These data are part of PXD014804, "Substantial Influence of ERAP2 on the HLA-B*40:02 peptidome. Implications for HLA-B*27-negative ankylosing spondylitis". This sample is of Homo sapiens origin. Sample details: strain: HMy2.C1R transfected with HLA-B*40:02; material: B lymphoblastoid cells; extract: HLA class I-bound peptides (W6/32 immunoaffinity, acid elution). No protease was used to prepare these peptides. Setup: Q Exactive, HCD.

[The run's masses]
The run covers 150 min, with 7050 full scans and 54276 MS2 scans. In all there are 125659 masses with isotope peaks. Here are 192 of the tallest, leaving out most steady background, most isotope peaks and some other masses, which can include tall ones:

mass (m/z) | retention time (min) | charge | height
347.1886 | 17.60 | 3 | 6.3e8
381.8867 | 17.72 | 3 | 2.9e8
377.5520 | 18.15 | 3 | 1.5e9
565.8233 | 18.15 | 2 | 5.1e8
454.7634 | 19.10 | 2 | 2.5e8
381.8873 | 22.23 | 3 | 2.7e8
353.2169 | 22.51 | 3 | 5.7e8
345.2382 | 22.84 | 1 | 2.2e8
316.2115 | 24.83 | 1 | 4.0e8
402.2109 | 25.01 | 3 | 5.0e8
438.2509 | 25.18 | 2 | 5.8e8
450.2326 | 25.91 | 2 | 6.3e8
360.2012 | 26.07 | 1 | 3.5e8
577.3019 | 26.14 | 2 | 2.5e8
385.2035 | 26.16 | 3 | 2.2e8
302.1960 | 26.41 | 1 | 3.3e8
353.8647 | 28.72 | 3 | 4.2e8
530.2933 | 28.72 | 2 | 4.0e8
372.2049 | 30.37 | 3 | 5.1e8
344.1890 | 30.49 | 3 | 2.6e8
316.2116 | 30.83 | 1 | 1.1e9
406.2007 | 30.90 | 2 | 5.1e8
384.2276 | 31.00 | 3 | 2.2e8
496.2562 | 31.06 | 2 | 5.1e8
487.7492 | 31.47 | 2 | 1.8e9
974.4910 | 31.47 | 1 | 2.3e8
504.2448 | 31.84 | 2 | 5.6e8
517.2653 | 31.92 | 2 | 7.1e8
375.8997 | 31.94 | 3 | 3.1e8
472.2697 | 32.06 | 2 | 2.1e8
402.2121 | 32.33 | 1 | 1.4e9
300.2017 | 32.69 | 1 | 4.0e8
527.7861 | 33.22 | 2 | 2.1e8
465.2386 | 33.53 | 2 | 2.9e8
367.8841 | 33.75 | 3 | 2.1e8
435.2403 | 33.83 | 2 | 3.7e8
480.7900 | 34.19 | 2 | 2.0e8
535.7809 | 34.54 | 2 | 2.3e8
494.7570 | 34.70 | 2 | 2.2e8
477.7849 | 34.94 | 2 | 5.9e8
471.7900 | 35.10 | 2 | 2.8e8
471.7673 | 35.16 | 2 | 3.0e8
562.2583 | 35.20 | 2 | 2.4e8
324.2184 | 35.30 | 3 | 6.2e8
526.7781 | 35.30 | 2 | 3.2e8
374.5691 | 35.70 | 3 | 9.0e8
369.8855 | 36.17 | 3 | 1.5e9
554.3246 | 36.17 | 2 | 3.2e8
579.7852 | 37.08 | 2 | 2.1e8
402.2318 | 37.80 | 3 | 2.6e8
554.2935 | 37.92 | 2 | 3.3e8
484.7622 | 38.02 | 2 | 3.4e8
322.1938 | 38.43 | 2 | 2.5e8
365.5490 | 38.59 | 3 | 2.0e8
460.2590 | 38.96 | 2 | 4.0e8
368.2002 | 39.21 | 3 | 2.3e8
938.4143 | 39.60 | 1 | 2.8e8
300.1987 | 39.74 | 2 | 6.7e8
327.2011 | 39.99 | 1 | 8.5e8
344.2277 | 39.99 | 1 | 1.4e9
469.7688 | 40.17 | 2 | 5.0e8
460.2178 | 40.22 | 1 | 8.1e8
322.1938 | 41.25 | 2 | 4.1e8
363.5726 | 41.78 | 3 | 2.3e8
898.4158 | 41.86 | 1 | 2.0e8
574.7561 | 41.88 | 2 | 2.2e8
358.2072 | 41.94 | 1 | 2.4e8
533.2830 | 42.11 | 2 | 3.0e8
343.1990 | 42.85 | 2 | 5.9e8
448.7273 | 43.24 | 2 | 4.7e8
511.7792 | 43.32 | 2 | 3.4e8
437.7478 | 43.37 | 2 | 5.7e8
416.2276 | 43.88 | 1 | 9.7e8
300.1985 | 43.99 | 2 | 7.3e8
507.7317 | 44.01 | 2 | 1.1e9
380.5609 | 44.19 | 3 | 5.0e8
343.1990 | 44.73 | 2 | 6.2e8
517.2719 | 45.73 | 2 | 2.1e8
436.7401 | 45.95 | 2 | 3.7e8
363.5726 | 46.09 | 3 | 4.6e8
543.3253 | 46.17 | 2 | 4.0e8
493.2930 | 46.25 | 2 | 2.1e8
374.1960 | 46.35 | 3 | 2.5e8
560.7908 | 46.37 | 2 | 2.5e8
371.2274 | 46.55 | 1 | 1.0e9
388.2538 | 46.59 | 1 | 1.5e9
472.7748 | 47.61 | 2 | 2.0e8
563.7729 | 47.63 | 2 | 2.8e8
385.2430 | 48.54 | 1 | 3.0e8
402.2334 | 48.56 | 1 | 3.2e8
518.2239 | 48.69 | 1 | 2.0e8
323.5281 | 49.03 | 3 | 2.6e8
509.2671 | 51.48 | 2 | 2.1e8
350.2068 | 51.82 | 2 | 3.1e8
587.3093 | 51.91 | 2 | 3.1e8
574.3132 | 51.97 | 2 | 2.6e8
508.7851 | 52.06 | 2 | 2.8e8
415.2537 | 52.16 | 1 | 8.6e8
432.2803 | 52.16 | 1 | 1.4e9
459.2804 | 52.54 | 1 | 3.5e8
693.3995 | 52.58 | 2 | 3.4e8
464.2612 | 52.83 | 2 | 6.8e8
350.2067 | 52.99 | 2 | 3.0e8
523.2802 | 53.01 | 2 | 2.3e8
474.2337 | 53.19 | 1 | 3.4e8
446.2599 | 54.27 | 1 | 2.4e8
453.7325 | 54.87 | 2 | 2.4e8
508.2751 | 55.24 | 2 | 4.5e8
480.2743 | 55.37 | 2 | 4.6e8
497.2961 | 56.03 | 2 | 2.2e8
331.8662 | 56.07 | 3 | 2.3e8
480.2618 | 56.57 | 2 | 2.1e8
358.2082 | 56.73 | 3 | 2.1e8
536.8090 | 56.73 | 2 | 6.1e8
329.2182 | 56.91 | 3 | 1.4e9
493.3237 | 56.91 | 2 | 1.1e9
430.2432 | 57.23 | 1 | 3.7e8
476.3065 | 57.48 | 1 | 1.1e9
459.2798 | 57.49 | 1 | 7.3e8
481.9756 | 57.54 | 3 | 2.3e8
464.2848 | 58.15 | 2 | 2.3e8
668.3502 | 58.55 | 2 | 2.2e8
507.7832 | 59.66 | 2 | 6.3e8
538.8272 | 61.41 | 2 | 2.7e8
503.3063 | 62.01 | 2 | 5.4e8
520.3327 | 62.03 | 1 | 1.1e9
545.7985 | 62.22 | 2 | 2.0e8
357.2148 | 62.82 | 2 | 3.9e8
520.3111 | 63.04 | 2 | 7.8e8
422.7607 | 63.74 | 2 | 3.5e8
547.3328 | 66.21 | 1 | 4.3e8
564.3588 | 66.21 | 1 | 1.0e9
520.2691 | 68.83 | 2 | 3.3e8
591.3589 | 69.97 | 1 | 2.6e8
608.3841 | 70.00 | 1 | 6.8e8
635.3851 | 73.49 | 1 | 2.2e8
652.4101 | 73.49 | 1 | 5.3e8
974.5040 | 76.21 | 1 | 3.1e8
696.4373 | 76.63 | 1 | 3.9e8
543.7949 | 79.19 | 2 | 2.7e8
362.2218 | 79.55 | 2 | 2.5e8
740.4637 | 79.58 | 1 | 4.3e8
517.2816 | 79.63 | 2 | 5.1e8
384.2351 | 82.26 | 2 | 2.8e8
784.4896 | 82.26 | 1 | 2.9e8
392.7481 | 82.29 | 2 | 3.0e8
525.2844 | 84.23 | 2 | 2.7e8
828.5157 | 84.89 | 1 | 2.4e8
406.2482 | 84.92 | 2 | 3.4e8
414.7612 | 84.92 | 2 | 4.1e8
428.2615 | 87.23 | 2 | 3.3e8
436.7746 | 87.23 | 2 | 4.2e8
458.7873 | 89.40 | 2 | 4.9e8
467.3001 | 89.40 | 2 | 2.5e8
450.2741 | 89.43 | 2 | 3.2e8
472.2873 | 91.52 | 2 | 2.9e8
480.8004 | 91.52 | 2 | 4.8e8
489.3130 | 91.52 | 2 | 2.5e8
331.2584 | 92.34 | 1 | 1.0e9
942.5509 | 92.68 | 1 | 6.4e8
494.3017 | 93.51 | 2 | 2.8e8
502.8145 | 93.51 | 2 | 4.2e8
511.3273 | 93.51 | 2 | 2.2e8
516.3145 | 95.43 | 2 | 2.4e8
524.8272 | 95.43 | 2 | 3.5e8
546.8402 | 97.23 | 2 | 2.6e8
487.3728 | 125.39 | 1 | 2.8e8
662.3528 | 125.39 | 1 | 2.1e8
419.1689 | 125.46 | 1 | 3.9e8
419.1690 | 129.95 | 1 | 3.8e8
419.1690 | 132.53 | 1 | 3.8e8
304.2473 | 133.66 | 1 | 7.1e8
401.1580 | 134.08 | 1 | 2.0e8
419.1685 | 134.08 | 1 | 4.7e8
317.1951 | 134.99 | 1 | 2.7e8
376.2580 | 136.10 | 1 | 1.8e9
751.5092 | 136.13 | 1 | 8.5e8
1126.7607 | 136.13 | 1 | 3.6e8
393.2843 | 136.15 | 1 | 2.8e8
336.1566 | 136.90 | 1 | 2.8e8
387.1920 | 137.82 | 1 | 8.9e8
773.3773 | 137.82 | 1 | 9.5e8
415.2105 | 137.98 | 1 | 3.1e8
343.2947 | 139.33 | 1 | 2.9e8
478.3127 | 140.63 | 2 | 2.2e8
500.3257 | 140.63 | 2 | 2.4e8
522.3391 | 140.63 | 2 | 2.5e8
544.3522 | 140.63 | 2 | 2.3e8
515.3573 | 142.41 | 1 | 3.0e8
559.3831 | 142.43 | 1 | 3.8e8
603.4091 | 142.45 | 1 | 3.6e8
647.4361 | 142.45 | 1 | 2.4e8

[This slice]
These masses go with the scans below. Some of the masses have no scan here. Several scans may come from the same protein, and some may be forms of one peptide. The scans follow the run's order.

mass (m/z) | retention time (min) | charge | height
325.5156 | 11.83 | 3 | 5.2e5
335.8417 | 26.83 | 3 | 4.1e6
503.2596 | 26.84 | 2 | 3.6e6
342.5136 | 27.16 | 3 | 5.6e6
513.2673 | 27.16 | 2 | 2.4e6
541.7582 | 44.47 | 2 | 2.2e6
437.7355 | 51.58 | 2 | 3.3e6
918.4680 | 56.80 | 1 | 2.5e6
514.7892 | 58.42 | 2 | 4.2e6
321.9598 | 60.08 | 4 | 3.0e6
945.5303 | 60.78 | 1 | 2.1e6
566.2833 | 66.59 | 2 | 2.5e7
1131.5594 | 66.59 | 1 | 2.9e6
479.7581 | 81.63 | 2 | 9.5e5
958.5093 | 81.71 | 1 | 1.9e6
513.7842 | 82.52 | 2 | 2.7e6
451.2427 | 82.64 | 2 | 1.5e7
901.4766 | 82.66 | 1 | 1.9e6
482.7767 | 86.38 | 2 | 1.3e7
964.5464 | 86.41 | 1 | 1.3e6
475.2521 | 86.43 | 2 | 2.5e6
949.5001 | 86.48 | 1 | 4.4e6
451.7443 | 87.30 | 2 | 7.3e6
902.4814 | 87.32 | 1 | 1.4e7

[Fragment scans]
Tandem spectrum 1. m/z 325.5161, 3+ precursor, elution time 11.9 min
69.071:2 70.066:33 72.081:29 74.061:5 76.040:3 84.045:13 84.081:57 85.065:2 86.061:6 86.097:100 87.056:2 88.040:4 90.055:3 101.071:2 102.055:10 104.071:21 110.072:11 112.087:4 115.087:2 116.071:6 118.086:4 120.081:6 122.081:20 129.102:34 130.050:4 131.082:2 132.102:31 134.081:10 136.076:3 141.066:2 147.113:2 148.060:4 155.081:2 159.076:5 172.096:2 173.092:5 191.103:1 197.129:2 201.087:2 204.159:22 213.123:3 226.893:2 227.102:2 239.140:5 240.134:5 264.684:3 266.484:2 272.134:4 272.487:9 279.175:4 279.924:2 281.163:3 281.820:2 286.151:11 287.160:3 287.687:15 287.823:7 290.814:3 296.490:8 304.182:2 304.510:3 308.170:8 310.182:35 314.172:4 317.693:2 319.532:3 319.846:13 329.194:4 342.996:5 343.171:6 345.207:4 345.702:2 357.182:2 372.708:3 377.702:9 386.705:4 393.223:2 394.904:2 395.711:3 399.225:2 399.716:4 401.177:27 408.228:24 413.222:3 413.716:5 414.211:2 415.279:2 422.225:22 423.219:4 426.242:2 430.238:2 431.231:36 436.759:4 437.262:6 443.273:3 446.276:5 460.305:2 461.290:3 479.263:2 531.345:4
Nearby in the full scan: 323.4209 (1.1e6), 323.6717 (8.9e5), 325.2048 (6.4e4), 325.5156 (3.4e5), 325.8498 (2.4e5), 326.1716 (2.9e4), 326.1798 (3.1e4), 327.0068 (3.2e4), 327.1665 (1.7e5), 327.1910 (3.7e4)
Call: REDKRSAL - fairly high, 95%
Fragment annotation: {"84.045": "E-18 immonium", "84.081": "K-17 immonium", "86.097": "L/I immonium", "88.040": "D immonium", "102.055": "E immonium", "112.087": "R-17 immonium", "132.102": "y1", "279.175": "y5-17(2+)", "286.151": "b2", "287.687": "y5(2+)", "319.846": "p-17(3+)", "377.702": "b6-18(2+)", "386.705": "b6(2+)", "401.177": "b3", "413.222": "b7-18(2+)", "413.716": "b7-17(2+)", "422.225": "b7(2+)", "443.273": "internal-KRSA", "446.276": "y4"}

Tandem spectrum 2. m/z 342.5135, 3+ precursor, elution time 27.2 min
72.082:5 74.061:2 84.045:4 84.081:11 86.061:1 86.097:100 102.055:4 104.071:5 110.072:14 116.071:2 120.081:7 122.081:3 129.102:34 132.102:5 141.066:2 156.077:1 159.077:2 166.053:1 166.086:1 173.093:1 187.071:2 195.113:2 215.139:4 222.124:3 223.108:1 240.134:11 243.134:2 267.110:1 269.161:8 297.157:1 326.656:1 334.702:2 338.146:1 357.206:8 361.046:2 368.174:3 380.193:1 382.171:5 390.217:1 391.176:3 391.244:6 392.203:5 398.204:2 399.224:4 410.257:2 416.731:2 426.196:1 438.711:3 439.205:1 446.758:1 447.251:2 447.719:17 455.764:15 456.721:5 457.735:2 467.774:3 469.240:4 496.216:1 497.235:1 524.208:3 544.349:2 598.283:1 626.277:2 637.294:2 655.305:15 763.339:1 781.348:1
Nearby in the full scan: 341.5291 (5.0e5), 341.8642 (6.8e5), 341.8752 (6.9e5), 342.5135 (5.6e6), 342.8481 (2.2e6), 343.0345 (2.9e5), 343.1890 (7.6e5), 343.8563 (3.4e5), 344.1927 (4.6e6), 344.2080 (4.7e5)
Call: IEKGEAEHL - high, 99%
Fragment annotation: {"84.045": "E-18 immonium", "84.081": "K-17 immonium", "86.097": "L/I immonium", "102.055": "E immonium", "110.072": "H immonium", "132.102": "y1", "159.077": "internal-GE-28", "187.071": "internal-GE", "215.139": "a2", "243.134": "b2", "267.110": "internal-EH", "269.161": "y2", "338.146": "internal-AEH", "380.193": "y3-18", "392.203": "y7(2+)", "398.204": "y3", "438.711": "b8-18(2+)", "439.205": "b8-17(2+)", "447.719": "b8(2+)", "456.721": "y8(2+)", "469.240": "y4", "598.283": "y5", "637.294": "y6-18", "655.305": "y6"}

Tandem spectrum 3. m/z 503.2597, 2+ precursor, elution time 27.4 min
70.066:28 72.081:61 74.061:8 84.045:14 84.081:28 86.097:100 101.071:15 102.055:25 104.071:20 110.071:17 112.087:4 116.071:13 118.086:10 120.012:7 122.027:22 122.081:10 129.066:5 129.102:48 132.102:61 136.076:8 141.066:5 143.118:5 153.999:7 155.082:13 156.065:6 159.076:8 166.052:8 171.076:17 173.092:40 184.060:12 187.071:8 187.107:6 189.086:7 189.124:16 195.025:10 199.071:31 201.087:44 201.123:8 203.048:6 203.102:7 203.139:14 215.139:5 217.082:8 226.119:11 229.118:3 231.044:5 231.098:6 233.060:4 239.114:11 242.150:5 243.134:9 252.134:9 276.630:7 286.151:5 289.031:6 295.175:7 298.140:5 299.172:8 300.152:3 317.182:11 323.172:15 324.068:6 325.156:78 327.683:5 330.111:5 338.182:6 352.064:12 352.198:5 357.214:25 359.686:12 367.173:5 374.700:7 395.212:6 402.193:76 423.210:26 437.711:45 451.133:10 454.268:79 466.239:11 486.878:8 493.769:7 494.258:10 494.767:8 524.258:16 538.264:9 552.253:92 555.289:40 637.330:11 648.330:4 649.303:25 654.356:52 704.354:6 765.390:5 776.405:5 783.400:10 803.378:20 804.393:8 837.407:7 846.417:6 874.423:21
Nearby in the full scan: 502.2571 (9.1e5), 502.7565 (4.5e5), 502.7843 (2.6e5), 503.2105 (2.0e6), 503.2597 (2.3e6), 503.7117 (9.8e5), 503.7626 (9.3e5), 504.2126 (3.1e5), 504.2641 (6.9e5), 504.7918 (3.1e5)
Call: REHEPPGAL - high, 99%
Fragment annotation: {"70.066": "P immonium", "84.045": "E-18 immonium", "86.097": "L/I immonium", "101.071": "internal-GA-28", "102.055": "E immonium", "110.071": "H immonium", "112.087": "R-17 immonium", "129.066": "internal-GA", "132.102": "y1", "155.082": "internal-PG", "203.139": "y2", "226.119": "internal-PGA", "242.150": "y3-18", "252.134": "internal-PPG", "276.630": "b4(2+)", "286.151": "b2", "323.172": "internal-PPGA", "325.156": "b5(2+)", "357.214": "y4", "395.212": "a3", "402.193": "b7(2+)", "423.210": "b3", "437.711": "b8(2+)", "454.268": "y5", "494.258": "p-18(2+)", "524.258": "a4", "552.253": "b4", "649.303": "b5", "803.378": "b7", "846.417": "a8", "874.423": "b8"}

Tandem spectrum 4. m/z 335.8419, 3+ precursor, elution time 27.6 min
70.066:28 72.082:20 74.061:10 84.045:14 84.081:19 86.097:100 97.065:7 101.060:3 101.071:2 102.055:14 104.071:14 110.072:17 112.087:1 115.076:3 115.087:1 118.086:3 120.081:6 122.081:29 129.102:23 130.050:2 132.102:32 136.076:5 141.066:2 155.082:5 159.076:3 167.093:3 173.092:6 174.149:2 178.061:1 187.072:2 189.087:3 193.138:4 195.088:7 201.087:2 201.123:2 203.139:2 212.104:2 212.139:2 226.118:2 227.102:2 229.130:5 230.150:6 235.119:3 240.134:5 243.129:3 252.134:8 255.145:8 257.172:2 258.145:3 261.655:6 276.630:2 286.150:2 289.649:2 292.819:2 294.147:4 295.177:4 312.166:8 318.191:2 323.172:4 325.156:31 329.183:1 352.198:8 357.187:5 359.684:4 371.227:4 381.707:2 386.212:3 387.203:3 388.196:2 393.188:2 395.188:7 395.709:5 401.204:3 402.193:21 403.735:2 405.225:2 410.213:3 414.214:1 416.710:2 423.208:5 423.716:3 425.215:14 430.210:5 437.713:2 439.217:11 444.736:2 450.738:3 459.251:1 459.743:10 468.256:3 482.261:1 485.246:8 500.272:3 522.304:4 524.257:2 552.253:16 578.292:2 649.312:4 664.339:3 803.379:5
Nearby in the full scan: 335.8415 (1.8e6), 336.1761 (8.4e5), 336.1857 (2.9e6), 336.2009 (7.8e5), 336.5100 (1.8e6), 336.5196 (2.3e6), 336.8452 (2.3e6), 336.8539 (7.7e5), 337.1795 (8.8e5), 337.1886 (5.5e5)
The same neutral mass as scan 3, in a different charge state and at about the same time. The peaks in common include scan 3's b4, b4(2+), b5(2+), b7, b7(2+), b8(2+), y1 and y2.
Call: REHEPPGAL - high, 99%
Fragment annotation: {"70.066": "P immonium", "84.045": "E-18 immonium", "86.097": "L/I immonium", "102.055": "E immonium", "110.072": "H immonium", "112.087": "R-17 immonium", "132.102": "y1", "155.082": "internal-PG", "203.139": "y2", "226.118": "internal-PGA", "227.102": "internal-EP", "252.134": "internal-PPG", "276.630": "b4(2+)", "286.150": "b2", "323.172": "internal-PPGA", "325.156": "b5(2+)", "393.188": "b7-18(2+)", "402.193": "b7(2+)", "423.208": "b3", "437.713": "b8(2+)", "524.257": "a4", "552.253": "b4", "803.379": "b7"}
Likely co-fragmented peptide: AERQPLGHV/3 at m/z 336.19, with y1 118.086, b2 201.087, y2 255.145, y3 312.166, b3 357.187, b4 485.246, y5 522.304

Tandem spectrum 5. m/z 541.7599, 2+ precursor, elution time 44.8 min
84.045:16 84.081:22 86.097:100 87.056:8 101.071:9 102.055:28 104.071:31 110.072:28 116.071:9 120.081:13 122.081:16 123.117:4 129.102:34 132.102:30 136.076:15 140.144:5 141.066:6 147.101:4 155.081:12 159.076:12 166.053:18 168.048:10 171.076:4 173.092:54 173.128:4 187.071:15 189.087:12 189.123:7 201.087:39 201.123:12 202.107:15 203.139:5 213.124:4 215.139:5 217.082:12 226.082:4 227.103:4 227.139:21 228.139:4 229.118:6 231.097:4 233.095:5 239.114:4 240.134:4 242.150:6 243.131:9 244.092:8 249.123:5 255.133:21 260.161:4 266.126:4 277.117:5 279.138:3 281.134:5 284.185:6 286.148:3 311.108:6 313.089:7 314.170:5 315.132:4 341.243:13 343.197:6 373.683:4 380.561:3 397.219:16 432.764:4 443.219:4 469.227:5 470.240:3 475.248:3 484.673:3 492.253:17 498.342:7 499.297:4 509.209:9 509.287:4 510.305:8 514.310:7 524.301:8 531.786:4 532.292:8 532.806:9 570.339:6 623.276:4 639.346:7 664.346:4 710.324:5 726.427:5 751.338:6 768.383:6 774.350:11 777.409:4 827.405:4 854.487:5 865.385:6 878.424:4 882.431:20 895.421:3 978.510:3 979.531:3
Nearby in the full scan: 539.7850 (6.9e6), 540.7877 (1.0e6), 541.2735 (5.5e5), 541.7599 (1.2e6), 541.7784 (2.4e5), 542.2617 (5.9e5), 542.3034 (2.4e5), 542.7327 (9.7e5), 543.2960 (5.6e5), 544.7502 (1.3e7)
Call: AENEELHQL - high, 99%
Fragment annotation: {"84.045": "E-18 immonium", "86.097": "L/I immonium", "87.056": "N immonium", "101.071": "Q immonium", "102.055": "E immonium", "110.072": "H immonium", "132.102": "y1", "173.092": "a2", "201.087": "b2", "242.150": "y2-18", "243.131": "y2-17", "260.161": "y2", "315.132": "b3", "397.219": "y3", "510.305": "y4", "639.346": "y5", "768.383": "y6", "882.431": "y7"}

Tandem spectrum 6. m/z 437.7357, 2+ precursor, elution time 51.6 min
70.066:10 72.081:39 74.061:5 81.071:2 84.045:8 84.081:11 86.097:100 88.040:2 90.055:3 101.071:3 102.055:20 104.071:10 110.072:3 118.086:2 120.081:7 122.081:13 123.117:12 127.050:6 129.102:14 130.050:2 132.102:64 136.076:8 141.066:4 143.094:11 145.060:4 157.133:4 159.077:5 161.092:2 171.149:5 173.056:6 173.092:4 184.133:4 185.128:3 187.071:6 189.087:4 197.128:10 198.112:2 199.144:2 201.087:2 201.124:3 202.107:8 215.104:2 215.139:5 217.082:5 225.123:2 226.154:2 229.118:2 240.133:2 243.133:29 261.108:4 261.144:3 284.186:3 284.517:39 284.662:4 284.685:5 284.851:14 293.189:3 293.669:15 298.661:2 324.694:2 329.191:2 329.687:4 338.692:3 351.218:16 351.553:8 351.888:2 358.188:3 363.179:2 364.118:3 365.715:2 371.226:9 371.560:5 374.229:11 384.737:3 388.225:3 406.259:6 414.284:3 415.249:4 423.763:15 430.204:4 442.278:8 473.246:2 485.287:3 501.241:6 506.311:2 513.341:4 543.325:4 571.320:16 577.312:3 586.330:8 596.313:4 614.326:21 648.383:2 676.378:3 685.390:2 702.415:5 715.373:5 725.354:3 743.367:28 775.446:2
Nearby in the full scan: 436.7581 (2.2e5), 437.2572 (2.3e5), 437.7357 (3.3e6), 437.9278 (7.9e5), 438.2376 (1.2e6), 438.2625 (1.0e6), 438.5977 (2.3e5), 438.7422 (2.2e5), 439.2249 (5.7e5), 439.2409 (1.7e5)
Call: GDTRALEL - fairly high, 85%
Fragment annotation: {"74.061": "T immonium", "84.045": "E-18 immonium", "86.097": "L/I immonium", "88.040": "D immonium", "102.055": "E immonium", "132.102": "y1", "145.060": "a2", "173.056": "b2", "243.133": "y2-18", "261.144": "y2", "298.661": "b6-18(2+)", "329.191": "internal-TRA", "363.179": "b7-18(2+)", "374.229": "y3", "430.204": "b4", "442.278": "internal-TRAL", "473.246": "a5", "501.241": "b5", "586.330": "a6", "596.313": "b6-18", "614.326": "b6", "685.390": "y6-17", "702.415": "y6", "715.373": "a7", "725.354": "b7-18", "743.367": "b7"}

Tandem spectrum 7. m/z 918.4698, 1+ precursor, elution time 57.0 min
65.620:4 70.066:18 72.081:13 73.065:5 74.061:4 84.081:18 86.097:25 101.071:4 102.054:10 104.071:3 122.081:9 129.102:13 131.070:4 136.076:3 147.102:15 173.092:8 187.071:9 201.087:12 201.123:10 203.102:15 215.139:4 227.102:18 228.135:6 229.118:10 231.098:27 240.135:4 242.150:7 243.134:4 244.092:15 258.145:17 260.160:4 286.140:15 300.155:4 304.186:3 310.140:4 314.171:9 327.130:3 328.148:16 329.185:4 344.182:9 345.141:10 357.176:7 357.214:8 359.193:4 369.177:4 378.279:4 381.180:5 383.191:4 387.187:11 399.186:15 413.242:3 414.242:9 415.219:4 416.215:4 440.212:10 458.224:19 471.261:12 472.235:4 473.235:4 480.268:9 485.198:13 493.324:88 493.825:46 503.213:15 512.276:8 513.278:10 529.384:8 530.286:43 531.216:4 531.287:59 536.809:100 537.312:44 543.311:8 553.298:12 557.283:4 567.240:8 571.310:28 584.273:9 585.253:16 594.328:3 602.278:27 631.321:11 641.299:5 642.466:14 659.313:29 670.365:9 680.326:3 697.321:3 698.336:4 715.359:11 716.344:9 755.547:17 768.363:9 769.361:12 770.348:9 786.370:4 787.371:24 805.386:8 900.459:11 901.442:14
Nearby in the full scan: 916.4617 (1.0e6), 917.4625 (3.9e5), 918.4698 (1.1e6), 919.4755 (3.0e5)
Call: KEASGWQL - fairly high, 90%
Fragment annotation: {"84.081": "K-17 immonium", "86.097": "L/I immonium", "101.071": "Q immonium", "102.054": "E immonium", "242.150": "y2-18", "258.145": "b2", "260.160": "y2", "329.185": "b3", "399.186": "b4-17", "416.215": "b4", "473.235": "b5", "631.321": "a6", "641.299": "b6-18", "659.313": "b6", "769.361": "b7-18", "770.348": "b7-17", "787.371": "b7", "900.459": "p-18", "901.442": "p-17"}

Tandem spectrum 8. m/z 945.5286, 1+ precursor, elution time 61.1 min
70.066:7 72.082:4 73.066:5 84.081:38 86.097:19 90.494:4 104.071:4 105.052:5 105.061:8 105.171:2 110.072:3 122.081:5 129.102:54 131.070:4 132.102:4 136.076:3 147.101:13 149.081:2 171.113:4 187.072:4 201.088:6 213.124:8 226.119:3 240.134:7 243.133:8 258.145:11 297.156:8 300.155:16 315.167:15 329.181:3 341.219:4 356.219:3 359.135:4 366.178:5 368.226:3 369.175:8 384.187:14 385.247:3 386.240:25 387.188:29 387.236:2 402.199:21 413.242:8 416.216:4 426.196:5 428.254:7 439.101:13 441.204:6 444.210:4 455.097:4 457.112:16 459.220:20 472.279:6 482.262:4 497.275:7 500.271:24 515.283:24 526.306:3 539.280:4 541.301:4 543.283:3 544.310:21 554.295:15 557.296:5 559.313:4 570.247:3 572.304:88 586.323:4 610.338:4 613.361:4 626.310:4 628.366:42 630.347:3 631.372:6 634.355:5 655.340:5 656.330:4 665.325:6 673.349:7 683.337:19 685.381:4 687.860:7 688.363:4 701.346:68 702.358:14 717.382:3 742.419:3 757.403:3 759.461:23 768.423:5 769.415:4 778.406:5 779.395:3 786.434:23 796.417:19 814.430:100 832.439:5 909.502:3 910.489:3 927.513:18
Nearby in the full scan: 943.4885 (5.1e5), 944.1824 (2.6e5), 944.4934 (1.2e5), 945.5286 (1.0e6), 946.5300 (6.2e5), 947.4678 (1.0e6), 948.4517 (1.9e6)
Call: GEKSGIEIL - high, 98%
Fragment annotation: {"84.081": "K-17 immonium", "86.097": "L/I immonium", "132.102": "y1", "171.113": "internal-GI", "187.072": "b2", "240.134": "internal-EK-18", "243.133": "internal-IE", "258.145": "internal-EK", "300.155": "internal-GIE", "315.167": "b3", "356.219": "y3-18", "384.187": "b4-18", "386.240": "internal-KSGI", "387.188": "internal-SGIE", "402.199": "b4", "413.242": "internal-GIEI", "459.220": "b5", "544.310": "a6", "554.295": "b6-18", "572.304": "b6", "613.361": "y6-18", "631.372": "y6", "673.349": "a7", "683.337": "b7-18", "701.346": "b7", "759.461": "y7", "786.434": "a8", "796.417": "b8-18", "814.430": "b8", "927.513": "p-18"}

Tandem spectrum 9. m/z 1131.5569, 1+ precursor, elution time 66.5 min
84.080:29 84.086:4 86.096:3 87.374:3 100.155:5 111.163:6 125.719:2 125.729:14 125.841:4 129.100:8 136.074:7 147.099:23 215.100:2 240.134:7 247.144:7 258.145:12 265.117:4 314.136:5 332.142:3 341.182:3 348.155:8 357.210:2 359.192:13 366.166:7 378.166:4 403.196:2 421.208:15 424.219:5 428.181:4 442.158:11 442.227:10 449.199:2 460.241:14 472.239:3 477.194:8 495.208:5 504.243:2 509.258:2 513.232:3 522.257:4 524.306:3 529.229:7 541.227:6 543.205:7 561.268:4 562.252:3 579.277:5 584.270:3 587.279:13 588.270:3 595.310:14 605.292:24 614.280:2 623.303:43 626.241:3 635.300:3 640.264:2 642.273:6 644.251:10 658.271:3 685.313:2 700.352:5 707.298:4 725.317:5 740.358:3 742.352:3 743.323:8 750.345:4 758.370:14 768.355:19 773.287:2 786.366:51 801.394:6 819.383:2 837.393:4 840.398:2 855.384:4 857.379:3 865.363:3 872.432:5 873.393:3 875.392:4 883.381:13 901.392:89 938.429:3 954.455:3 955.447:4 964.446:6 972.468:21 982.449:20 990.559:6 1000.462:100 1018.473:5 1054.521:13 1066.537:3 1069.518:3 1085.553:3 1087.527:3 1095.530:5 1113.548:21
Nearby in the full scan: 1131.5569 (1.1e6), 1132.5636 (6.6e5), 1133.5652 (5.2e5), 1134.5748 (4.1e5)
Call: KETTYYDVL - high, 99%
Fragment annotation: {"84.080": "K-17 immonium", "86.096": "L/I immonium", "136.074": "Y immonium", "215.100": "internal-DV", "258.145": "b2", "265.117": "internal-TY", "314.136": "internal-ETT-18", "332.142": "internal-ETT", "348.155": "internal-TTY-18", "359.192": "b3", "366.166": "internal-TTY", "378.166": "internal-YDV", "428.181": "internal-TYY", "442.158": "internal-YYD", "442.227": "b4-18", "460.241": "b4", "495.208": "internal-ETTY", "509.258": "y4", "529.229": "internal-TTYY", "541.227": "internal-YYDV", "543.205": "internal-TYYD", "595.310": "a5", "605.292": "b5-18", "623.303": "b5", "758.370": "a6", "768.355": "b6-18", "786.366": "b6", "873.393": "a7", "883.381": "b7-18", "901.392": "b7", "972.468": "a8", "982.449": "b8-18", "1000.462": "b8", "1113.548": "p-18"}

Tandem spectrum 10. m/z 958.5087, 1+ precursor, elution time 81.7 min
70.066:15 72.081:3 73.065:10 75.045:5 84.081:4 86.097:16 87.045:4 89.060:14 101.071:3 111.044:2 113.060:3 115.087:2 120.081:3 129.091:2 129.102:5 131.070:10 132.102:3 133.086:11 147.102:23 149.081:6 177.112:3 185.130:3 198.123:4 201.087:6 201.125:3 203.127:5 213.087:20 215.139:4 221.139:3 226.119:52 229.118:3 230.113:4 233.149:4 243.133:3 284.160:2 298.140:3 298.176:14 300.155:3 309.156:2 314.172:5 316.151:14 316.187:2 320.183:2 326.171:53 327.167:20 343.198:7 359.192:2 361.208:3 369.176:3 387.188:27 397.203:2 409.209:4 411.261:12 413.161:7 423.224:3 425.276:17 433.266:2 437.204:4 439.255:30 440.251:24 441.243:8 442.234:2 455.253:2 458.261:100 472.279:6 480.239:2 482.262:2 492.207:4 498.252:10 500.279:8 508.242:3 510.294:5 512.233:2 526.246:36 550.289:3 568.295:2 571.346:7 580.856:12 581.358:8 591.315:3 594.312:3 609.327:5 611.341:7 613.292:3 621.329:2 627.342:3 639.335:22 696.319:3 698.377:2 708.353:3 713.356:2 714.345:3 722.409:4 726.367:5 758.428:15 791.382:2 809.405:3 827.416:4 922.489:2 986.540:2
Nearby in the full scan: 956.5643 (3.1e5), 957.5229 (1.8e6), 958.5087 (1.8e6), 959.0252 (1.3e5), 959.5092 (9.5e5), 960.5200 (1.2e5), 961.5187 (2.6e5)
Call: AEPDIISTI - high, 99%
Fragment annotation: {"70.066": "P immonium", "86.097": "L/I immonium", "132.102": "y1", "201.087": "b2", "215.139": "y2-18", "233.149": "y2", "298.140": "b3", "320.183": "y3", "433.266": "y4", "498.252": "a5", "508.242": "b5-18", "526.246": "b5", "611.341": "a6", "621.329": "b6-18", "639.335": "b6", "698.377": "a7", "708.353": "b7-18", "726.367": "b7", "758.428": "y7", "809.405": "b8-18", "827.416": "b8"}

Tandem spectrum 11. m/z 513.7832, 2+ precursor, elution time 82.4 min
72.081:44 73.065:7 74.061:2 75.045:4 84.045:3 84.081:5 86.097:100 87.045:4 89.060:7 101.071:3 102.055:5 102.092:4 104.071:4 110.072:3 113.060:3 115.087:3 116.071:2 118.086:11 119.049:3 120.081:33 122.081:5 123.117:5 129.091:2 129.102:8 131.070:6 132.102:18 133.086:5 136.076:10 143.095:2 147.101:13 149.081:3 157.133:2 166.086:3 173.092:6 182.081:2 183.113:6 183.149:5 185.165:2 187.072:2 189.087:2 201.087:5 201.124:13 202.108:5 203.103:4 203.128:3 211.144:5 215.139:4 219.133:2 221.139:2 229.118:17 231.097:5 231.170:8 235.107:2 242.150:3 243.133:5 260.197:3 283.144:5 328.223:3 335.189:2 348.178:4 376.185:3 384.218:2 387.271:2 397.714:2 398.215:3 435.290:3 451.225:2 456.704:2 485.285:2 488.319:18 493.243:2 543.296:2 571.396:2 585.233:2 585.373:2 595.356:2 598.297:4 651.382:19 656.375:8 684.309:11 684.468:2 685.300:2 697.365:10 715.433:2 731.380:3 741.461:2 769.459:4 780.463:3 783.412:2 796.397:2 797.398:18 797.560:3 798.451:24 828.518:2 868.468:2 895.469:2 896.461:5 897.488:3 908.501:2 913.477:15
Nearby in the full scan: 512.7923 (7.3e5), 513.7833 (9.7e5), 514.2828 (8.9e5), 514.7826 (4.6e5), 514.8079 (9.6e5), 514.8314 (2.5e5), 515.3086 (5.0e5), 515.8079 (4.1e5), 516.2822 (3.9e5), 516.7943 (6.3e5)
Call: LDFYTRVL - high, 99%
Fragment annotation: {"72.081": "V immonium", "74.061": "T immonium", "86.097": "L/I immonium", "120.081": "F immonium", "132.102": "y1", "136.076": "Y immonium", "201.124": "a2", "229.118": "b2", "231.170": "y2", "376.185": "b3", "387.271": "y3", "488.319": "y4", "651.382": "y5", "796.397": "b6", "798.451": "y6", "895.469": "b7", "913.477": "y7"}

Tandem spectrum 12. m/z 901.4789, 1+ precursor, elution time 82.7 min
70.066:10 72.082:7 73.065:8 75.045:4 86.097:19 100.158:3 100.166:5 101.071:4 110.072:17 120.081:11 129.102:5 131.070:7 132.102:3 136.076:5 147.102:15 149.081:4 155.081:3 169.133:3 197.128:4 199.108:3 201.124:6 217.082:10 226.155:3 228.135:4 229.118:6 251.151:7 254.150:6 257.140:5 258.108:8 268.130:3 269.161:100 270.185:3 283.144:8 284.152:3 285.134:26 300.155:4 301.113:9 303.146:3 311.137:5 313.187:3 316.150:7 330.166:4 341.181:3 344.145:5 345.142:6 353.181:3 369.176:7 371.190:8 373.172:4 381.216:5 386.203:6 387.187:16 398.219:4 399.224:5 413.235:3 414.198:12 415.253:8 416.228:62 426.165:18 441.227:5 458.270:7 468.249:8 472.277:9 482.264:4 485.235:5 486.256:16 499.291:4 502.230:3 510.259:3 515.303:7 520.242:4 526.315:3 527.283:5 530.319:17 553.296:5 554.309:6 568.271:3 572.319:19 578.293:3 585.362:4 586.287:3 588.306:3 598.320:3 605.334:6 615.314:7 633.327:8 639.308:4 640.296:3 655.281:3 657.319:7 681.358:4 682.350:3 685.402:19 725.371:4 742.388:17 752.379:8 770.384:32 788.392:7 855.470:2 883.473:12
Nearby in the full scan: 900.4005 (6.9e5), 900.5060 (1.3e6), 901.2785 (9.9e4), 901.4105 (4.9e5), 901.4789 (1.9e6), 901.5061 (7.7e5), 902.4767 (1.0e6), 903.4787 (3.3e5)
Call: SEIGVFHL - high, 99%
Fragment annotation: {"72.082": "V immonium", "86.097": "L/I immonium", "110.072": "H immonium", "120.081": "F immonium", "132.102": "y1", "217.082": "b2", "251.151": "y2-18", "257.140": "internal-FH-28", "269.161": "y2", "285.134": "internal-FH", "300.155": "internal-EIG", "330.166": "b3", "369.176": "b4-18", "387.187": "b4", "398.219": "y3-18", "399.224": "internal-EIGV", "416.228": "y3", "441.227": "internal-GVFH", "468.249": "b5-18", "486.256": "b5", "515.303": "y4", "572.319": "y5", "615.314": "b6-18", "633.327": "b6", "685.402": "y6", "742.388": "a7", "752.379": "b7-18", "770.384": "b7", "883.473": "p-18"}
Likely co-fragmented peptide: SEVIGPVSL/1 at m/z 900.50, with b3 316.150, y4 415.253, y5 472.277, y6 585.362

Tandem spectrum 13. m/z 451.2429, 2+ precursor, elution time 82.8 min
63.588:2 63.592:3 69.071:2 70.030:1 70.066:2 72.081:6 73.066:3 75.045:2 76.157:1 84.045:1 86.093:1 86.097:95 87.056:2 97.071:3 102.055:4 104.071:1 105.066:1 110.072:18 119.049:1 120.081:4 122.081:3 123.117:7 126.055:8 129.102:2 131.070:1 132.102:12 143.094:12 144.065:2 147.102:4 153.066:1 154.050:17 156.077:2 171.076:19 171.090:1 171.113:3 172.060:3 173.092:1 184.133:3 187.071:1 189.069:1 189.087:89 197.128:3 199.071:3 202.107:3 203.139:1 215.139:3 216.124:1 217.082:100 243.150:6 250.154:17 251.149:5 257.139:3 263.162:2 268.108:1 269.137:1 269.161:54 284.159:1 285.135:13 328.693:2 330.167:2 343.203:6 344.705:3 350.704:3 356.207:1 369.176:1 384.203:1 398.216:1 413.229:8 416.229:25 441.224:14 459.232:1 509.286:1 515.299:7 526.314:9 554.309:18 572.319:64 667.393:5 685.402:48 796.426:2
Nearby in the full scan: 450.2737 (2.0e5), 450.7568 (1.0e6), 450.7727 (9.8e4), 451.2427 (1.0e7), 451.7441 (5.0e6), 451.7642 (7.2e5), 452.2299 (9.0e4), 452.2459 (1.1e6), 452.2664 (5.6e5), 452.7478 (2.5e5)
The same neutral mass as scan 12, at another charge and at about the same time. Recurring here: that scan's b2, b3, y1, y2, y3, y4, y5 and y6.
Call: SEIGVFHL - high, 99%
Fragment annotation: {"72.081": "V immonium", "84.045": "E-18 immonium", "86.097": "L/I immonium", "102.055": "E immonium", "110.072": "H immonium", "120.081": "F immonium", "132.102": "y1", "171.113": "internal-IG", "189.087": "a2", "199.071": "b2-18", "217.082": "b2", "251.149": "y2-18", "257.139": "internal-FH-28", "269.161": "y2", "285.135": "internal-FH", "330.167": "b3", "343.203": "y6(2+)", "369.176": "b4-18", "384.203": "internal-VFH", "398.216": "y3-18", "416.229": "y3", "441.224": "internal-GVFH", "515.299": "y4", "572.319": "y5", "685.402": "y6"}

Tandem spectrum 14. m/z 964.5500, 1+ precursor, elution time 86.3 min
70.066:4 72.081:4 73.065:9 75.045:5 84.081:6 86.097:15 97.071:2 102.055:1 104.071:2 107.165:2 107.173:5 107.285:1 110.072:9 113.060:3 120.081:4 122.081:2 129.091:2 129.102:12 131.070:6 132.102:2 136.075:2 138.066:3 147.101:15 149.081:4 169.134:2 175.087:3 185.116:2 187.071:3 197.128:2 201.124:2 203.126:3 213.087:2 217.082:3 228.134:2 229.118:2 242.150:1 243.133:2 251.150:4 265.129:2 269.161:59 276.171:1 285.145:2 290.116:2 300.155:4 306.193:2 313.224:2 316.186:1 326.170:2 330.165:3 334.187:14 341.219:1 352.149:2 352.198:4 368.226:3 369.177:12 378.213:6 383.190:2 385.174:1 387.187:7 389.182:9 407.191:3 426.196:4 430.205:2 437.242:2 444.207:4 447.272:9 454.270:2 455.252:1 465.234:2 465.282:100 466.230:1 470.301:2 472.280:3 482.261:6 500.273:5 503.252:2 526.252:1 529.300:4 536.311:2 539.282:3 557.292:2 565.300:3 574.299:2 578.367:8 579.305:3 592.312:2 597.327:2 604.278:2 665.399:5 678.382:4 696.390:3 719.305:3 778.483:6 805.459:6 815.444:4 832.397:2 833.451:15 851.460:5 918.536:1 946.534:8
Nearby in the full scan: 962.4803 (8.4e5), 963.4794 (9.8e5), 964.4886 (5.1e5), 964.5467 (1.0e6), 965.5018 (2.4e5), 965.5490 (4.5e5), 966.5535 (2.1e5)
Call: GELSLPVHL - high, 99%
Fragment annotation: {"70.066": "P immonium", "72.081": "V immonium", "86.097": "L/I immonium", "102.055": "E immonium", "110.072": "H immonium", "132.102": "y1", "169.134": "internal-PV-28", "187.071": "b2", "197.128": "internal-PV", "201.124": "internal-LS", "243.133": "internal-EL", "251.150": "y2-18", "269.161": "y2", "300.155": "b3", "330.165": "internal-ELS", "334.187": "internal-PVH", "368.226": "y3", "369.177": "b4-18", "387.187": "b4", "447.272": "y4-18", "465.282": "y4", "482.261": "b5-18", "500.273": "b5", "578.367": "y5", "597.327": "b6", "665.399": "y6", "678.382": "b7-18", "696.390": "b7", "778.483": "y7", "805.459": "a8", "815.444": "b8-18", "833.451": "b8", "946.534": "p-18"}

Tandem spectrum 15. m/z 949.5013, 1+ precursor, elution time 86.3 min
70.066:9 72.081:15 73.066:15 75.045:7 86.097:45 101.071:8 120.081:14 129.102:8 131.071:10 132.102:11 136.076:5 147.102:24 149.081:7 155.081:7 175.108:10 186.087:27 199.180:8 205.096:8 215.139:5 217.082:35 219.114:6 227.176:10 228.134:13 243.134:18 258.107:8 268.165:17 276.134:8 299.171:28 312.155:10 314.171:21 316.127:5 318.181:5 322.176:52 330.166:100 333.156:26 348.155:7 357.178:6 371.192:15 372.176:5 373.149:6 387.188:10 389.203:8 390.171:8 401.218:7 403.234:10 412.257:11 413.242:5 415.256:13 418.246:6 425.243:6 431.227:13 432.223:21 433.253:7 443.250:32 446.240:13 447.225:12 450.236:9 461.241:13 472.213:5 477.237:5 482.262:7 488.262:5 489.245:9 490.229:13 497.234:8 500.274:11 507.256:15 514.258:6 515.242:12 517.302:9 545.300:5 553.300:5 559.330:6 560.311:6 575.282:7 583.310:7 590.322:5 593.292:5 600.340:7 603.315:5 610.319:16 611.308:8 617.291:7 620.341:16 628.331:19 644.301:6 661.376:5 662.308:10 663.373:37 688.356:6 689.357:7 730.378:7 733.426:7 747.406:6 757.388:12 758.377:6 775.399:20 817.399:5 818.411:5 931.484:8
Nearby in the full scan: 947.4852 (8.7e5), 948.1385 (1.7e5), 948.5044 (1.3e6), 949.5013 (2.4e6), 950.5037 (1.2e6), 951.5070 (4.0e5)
Call: SELIGQFGV - high, 99%
Fragment annotation: {"72.081": "V immonium", "86.097": "L/I immonium", "101.071": "Q immonium", "120.081": "F immonium", "175.108": "y2", "217.082": "b2", "299.171": "internal-IGQ", "322.176": "y3", "330.166": "b3", "333.156": "internal-GQF", "412.257": "internal-LIGQ", "413.242": "internal-ELIG", "415.256": "a4", "425.243": "b4-18", "432.223": "y4-18", "443.250": "b4", "446.240": "internal-IGQF", "450.236": "y4", "482.262": "b5-18", "490.229": "y5-17", "500.274": "b5", "507.256": "y5", "600.340": "a6", "603.315": "y6-17", "610.319": "b6-18", "611.308": "b6-17", "620.341": "y6", "628.331": "b6", "733.426": "y7", "747.406": "a7", "757.388": "b7-18", "758.377": "b7-17", "775.399": "b7", "931.484": "p-18"}

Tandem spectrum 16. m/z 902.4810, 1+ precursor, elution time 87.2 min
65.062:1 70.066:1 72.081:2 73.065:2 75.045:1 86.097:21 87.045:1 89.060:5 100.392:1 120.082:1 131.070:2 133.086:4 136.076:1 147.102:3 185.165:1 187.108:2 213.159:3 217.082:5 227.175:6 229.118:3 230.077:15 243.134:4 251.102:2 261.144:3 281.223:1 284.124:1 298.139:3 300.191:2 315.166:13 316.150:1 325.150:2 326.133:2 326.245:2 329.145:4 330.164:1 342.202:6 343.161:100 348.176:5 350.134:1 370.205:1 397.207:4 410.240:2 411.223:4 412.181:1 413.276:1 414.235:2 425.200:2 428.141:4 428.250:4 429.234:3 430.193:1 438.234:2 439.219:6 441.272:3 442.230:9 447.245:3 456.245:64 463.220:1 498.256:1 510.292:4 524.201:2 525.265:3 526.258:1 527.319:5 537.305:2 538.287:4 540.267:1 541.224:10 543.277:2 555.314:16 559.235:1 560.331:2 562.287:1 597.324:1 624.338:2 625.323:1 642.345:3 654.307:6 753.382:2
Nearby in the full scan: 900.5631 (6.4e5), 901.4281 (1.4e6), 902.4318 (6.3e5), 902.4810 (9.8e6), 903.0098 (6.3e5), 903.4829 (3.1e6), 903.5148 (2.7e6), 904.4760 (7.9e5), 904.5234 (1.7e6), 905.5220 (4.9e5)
Call: NDLLVSEL - high, 99%
Fragment annotation: {"72.081": "V immonium", "86.097": "L/I immonium", "185.165": "internal-LV-28", "187.108": "internal-VS", "213.159": "internal-LV", "217.082": "internal-SE", "227.175": "internal-LL", "229.118": "internal-DL", "230.077": "b2", "243.134": "y2-18", "261.144": "y2", "298.139": "internal-VSE-18", "300.191": "internal-LVS", "315.166": "a3", "316.150": "internal-VSE", "326.245": "internal-LLV", "330.164": "y3-18", "342.202": "internal-DLL", "343.161": "b3", "348.176": "y3", "413.276": "internal-LLVS", "428.250": "a4", "429.234": "y4-18", "438.234": "b4-18", "439.219": "b4-17", "441.272": "internal-DLLV", "447.245": "y4", "456.245": "b4", "527.319": "a5", "537.305": "b5-18", "538.287": "b5-17", "555.314": "b5", "560.331": "y5", "624.338": "b6-18", "625.323": "b6-17", "642.345": "b6", "753.382": "b7-18"}

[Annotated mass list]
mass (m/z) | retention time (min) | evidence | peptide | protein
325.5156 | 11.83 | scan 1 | REDKRSAL | BAZ1B
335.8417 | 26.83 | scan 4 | REHEPPGAL | NRROS
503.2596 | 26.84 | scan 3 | REHEPPGAL | NRROS
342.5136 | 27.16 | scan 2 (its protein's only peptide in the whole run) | IEKGEAEHL | TEX10 (rests on one peptide)
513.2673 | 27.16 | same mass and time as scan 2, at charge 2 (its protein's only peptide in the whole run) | IEKGEAEHL | TEX10 (rests on one peptide)
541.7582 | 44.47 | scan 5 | AENEELHQL | SKIC3
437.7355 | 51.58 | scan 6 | GDTRALEL | SKIC3
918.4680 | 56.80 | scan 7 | KEASGWQL | SHKBP1
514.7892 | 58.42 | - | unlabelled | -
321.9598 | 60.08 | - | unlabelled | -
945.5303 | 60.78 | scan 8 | GEKSGIEIL | ACSL5
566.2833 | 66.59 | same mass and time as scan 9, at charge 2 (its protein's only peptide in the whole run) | KETTYYDVL | DNAJA1 (rests on one peptide)
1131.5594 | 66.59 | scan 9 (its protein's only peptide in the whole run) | KETTYYDVL | DNAJA1 (rests on one peptide)
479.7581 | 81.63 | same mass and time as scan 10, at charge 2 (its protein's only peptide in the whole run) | AEPDIISTI | TRPM7 (rests on one peptide)
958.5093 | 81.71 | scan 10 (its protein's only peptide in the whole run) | AEPDIISTI | TRPM7 (rests on one peptide)
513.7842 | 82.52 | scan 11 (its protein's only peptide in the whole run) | LDFYTRVL | GLO1 (rests on one peptide)
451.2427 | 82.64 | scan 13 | SEIGVFHL | SHKBP1
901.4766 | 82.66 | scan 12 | SEIGVFHL | SHKBP1
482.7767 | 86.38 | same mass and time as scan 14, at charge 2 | GELSLPVHL | FIRRM
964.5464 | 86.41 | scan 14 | GELSLPVHL | FIRRM
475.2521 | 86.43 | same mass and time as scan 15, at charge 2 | SELIGQFGV | HSP90B1
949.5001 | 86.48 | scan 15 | SELIGQFGV | HSP90B1
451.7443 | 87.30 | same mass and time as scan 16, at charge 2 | NDLLVSEL | SHKBP1
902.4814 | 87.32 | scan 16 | NDLLVSEL | SHKBP1

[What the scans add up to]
- Scans 5 and 6: 2 peptides of Superkiller complex protein 3 (SKIC3, Q6PGP7). These scans cover residues 151-159 and 1550-1557 of its 1564 residues.
- Scans 7, 12, 13 and 16: 3 peptides of SH3KBP1-binding protein 1 (SHKBP1, Q8TBC3). These scans cover residues 220-227, 279-286 and 361-368 of its 707 residues.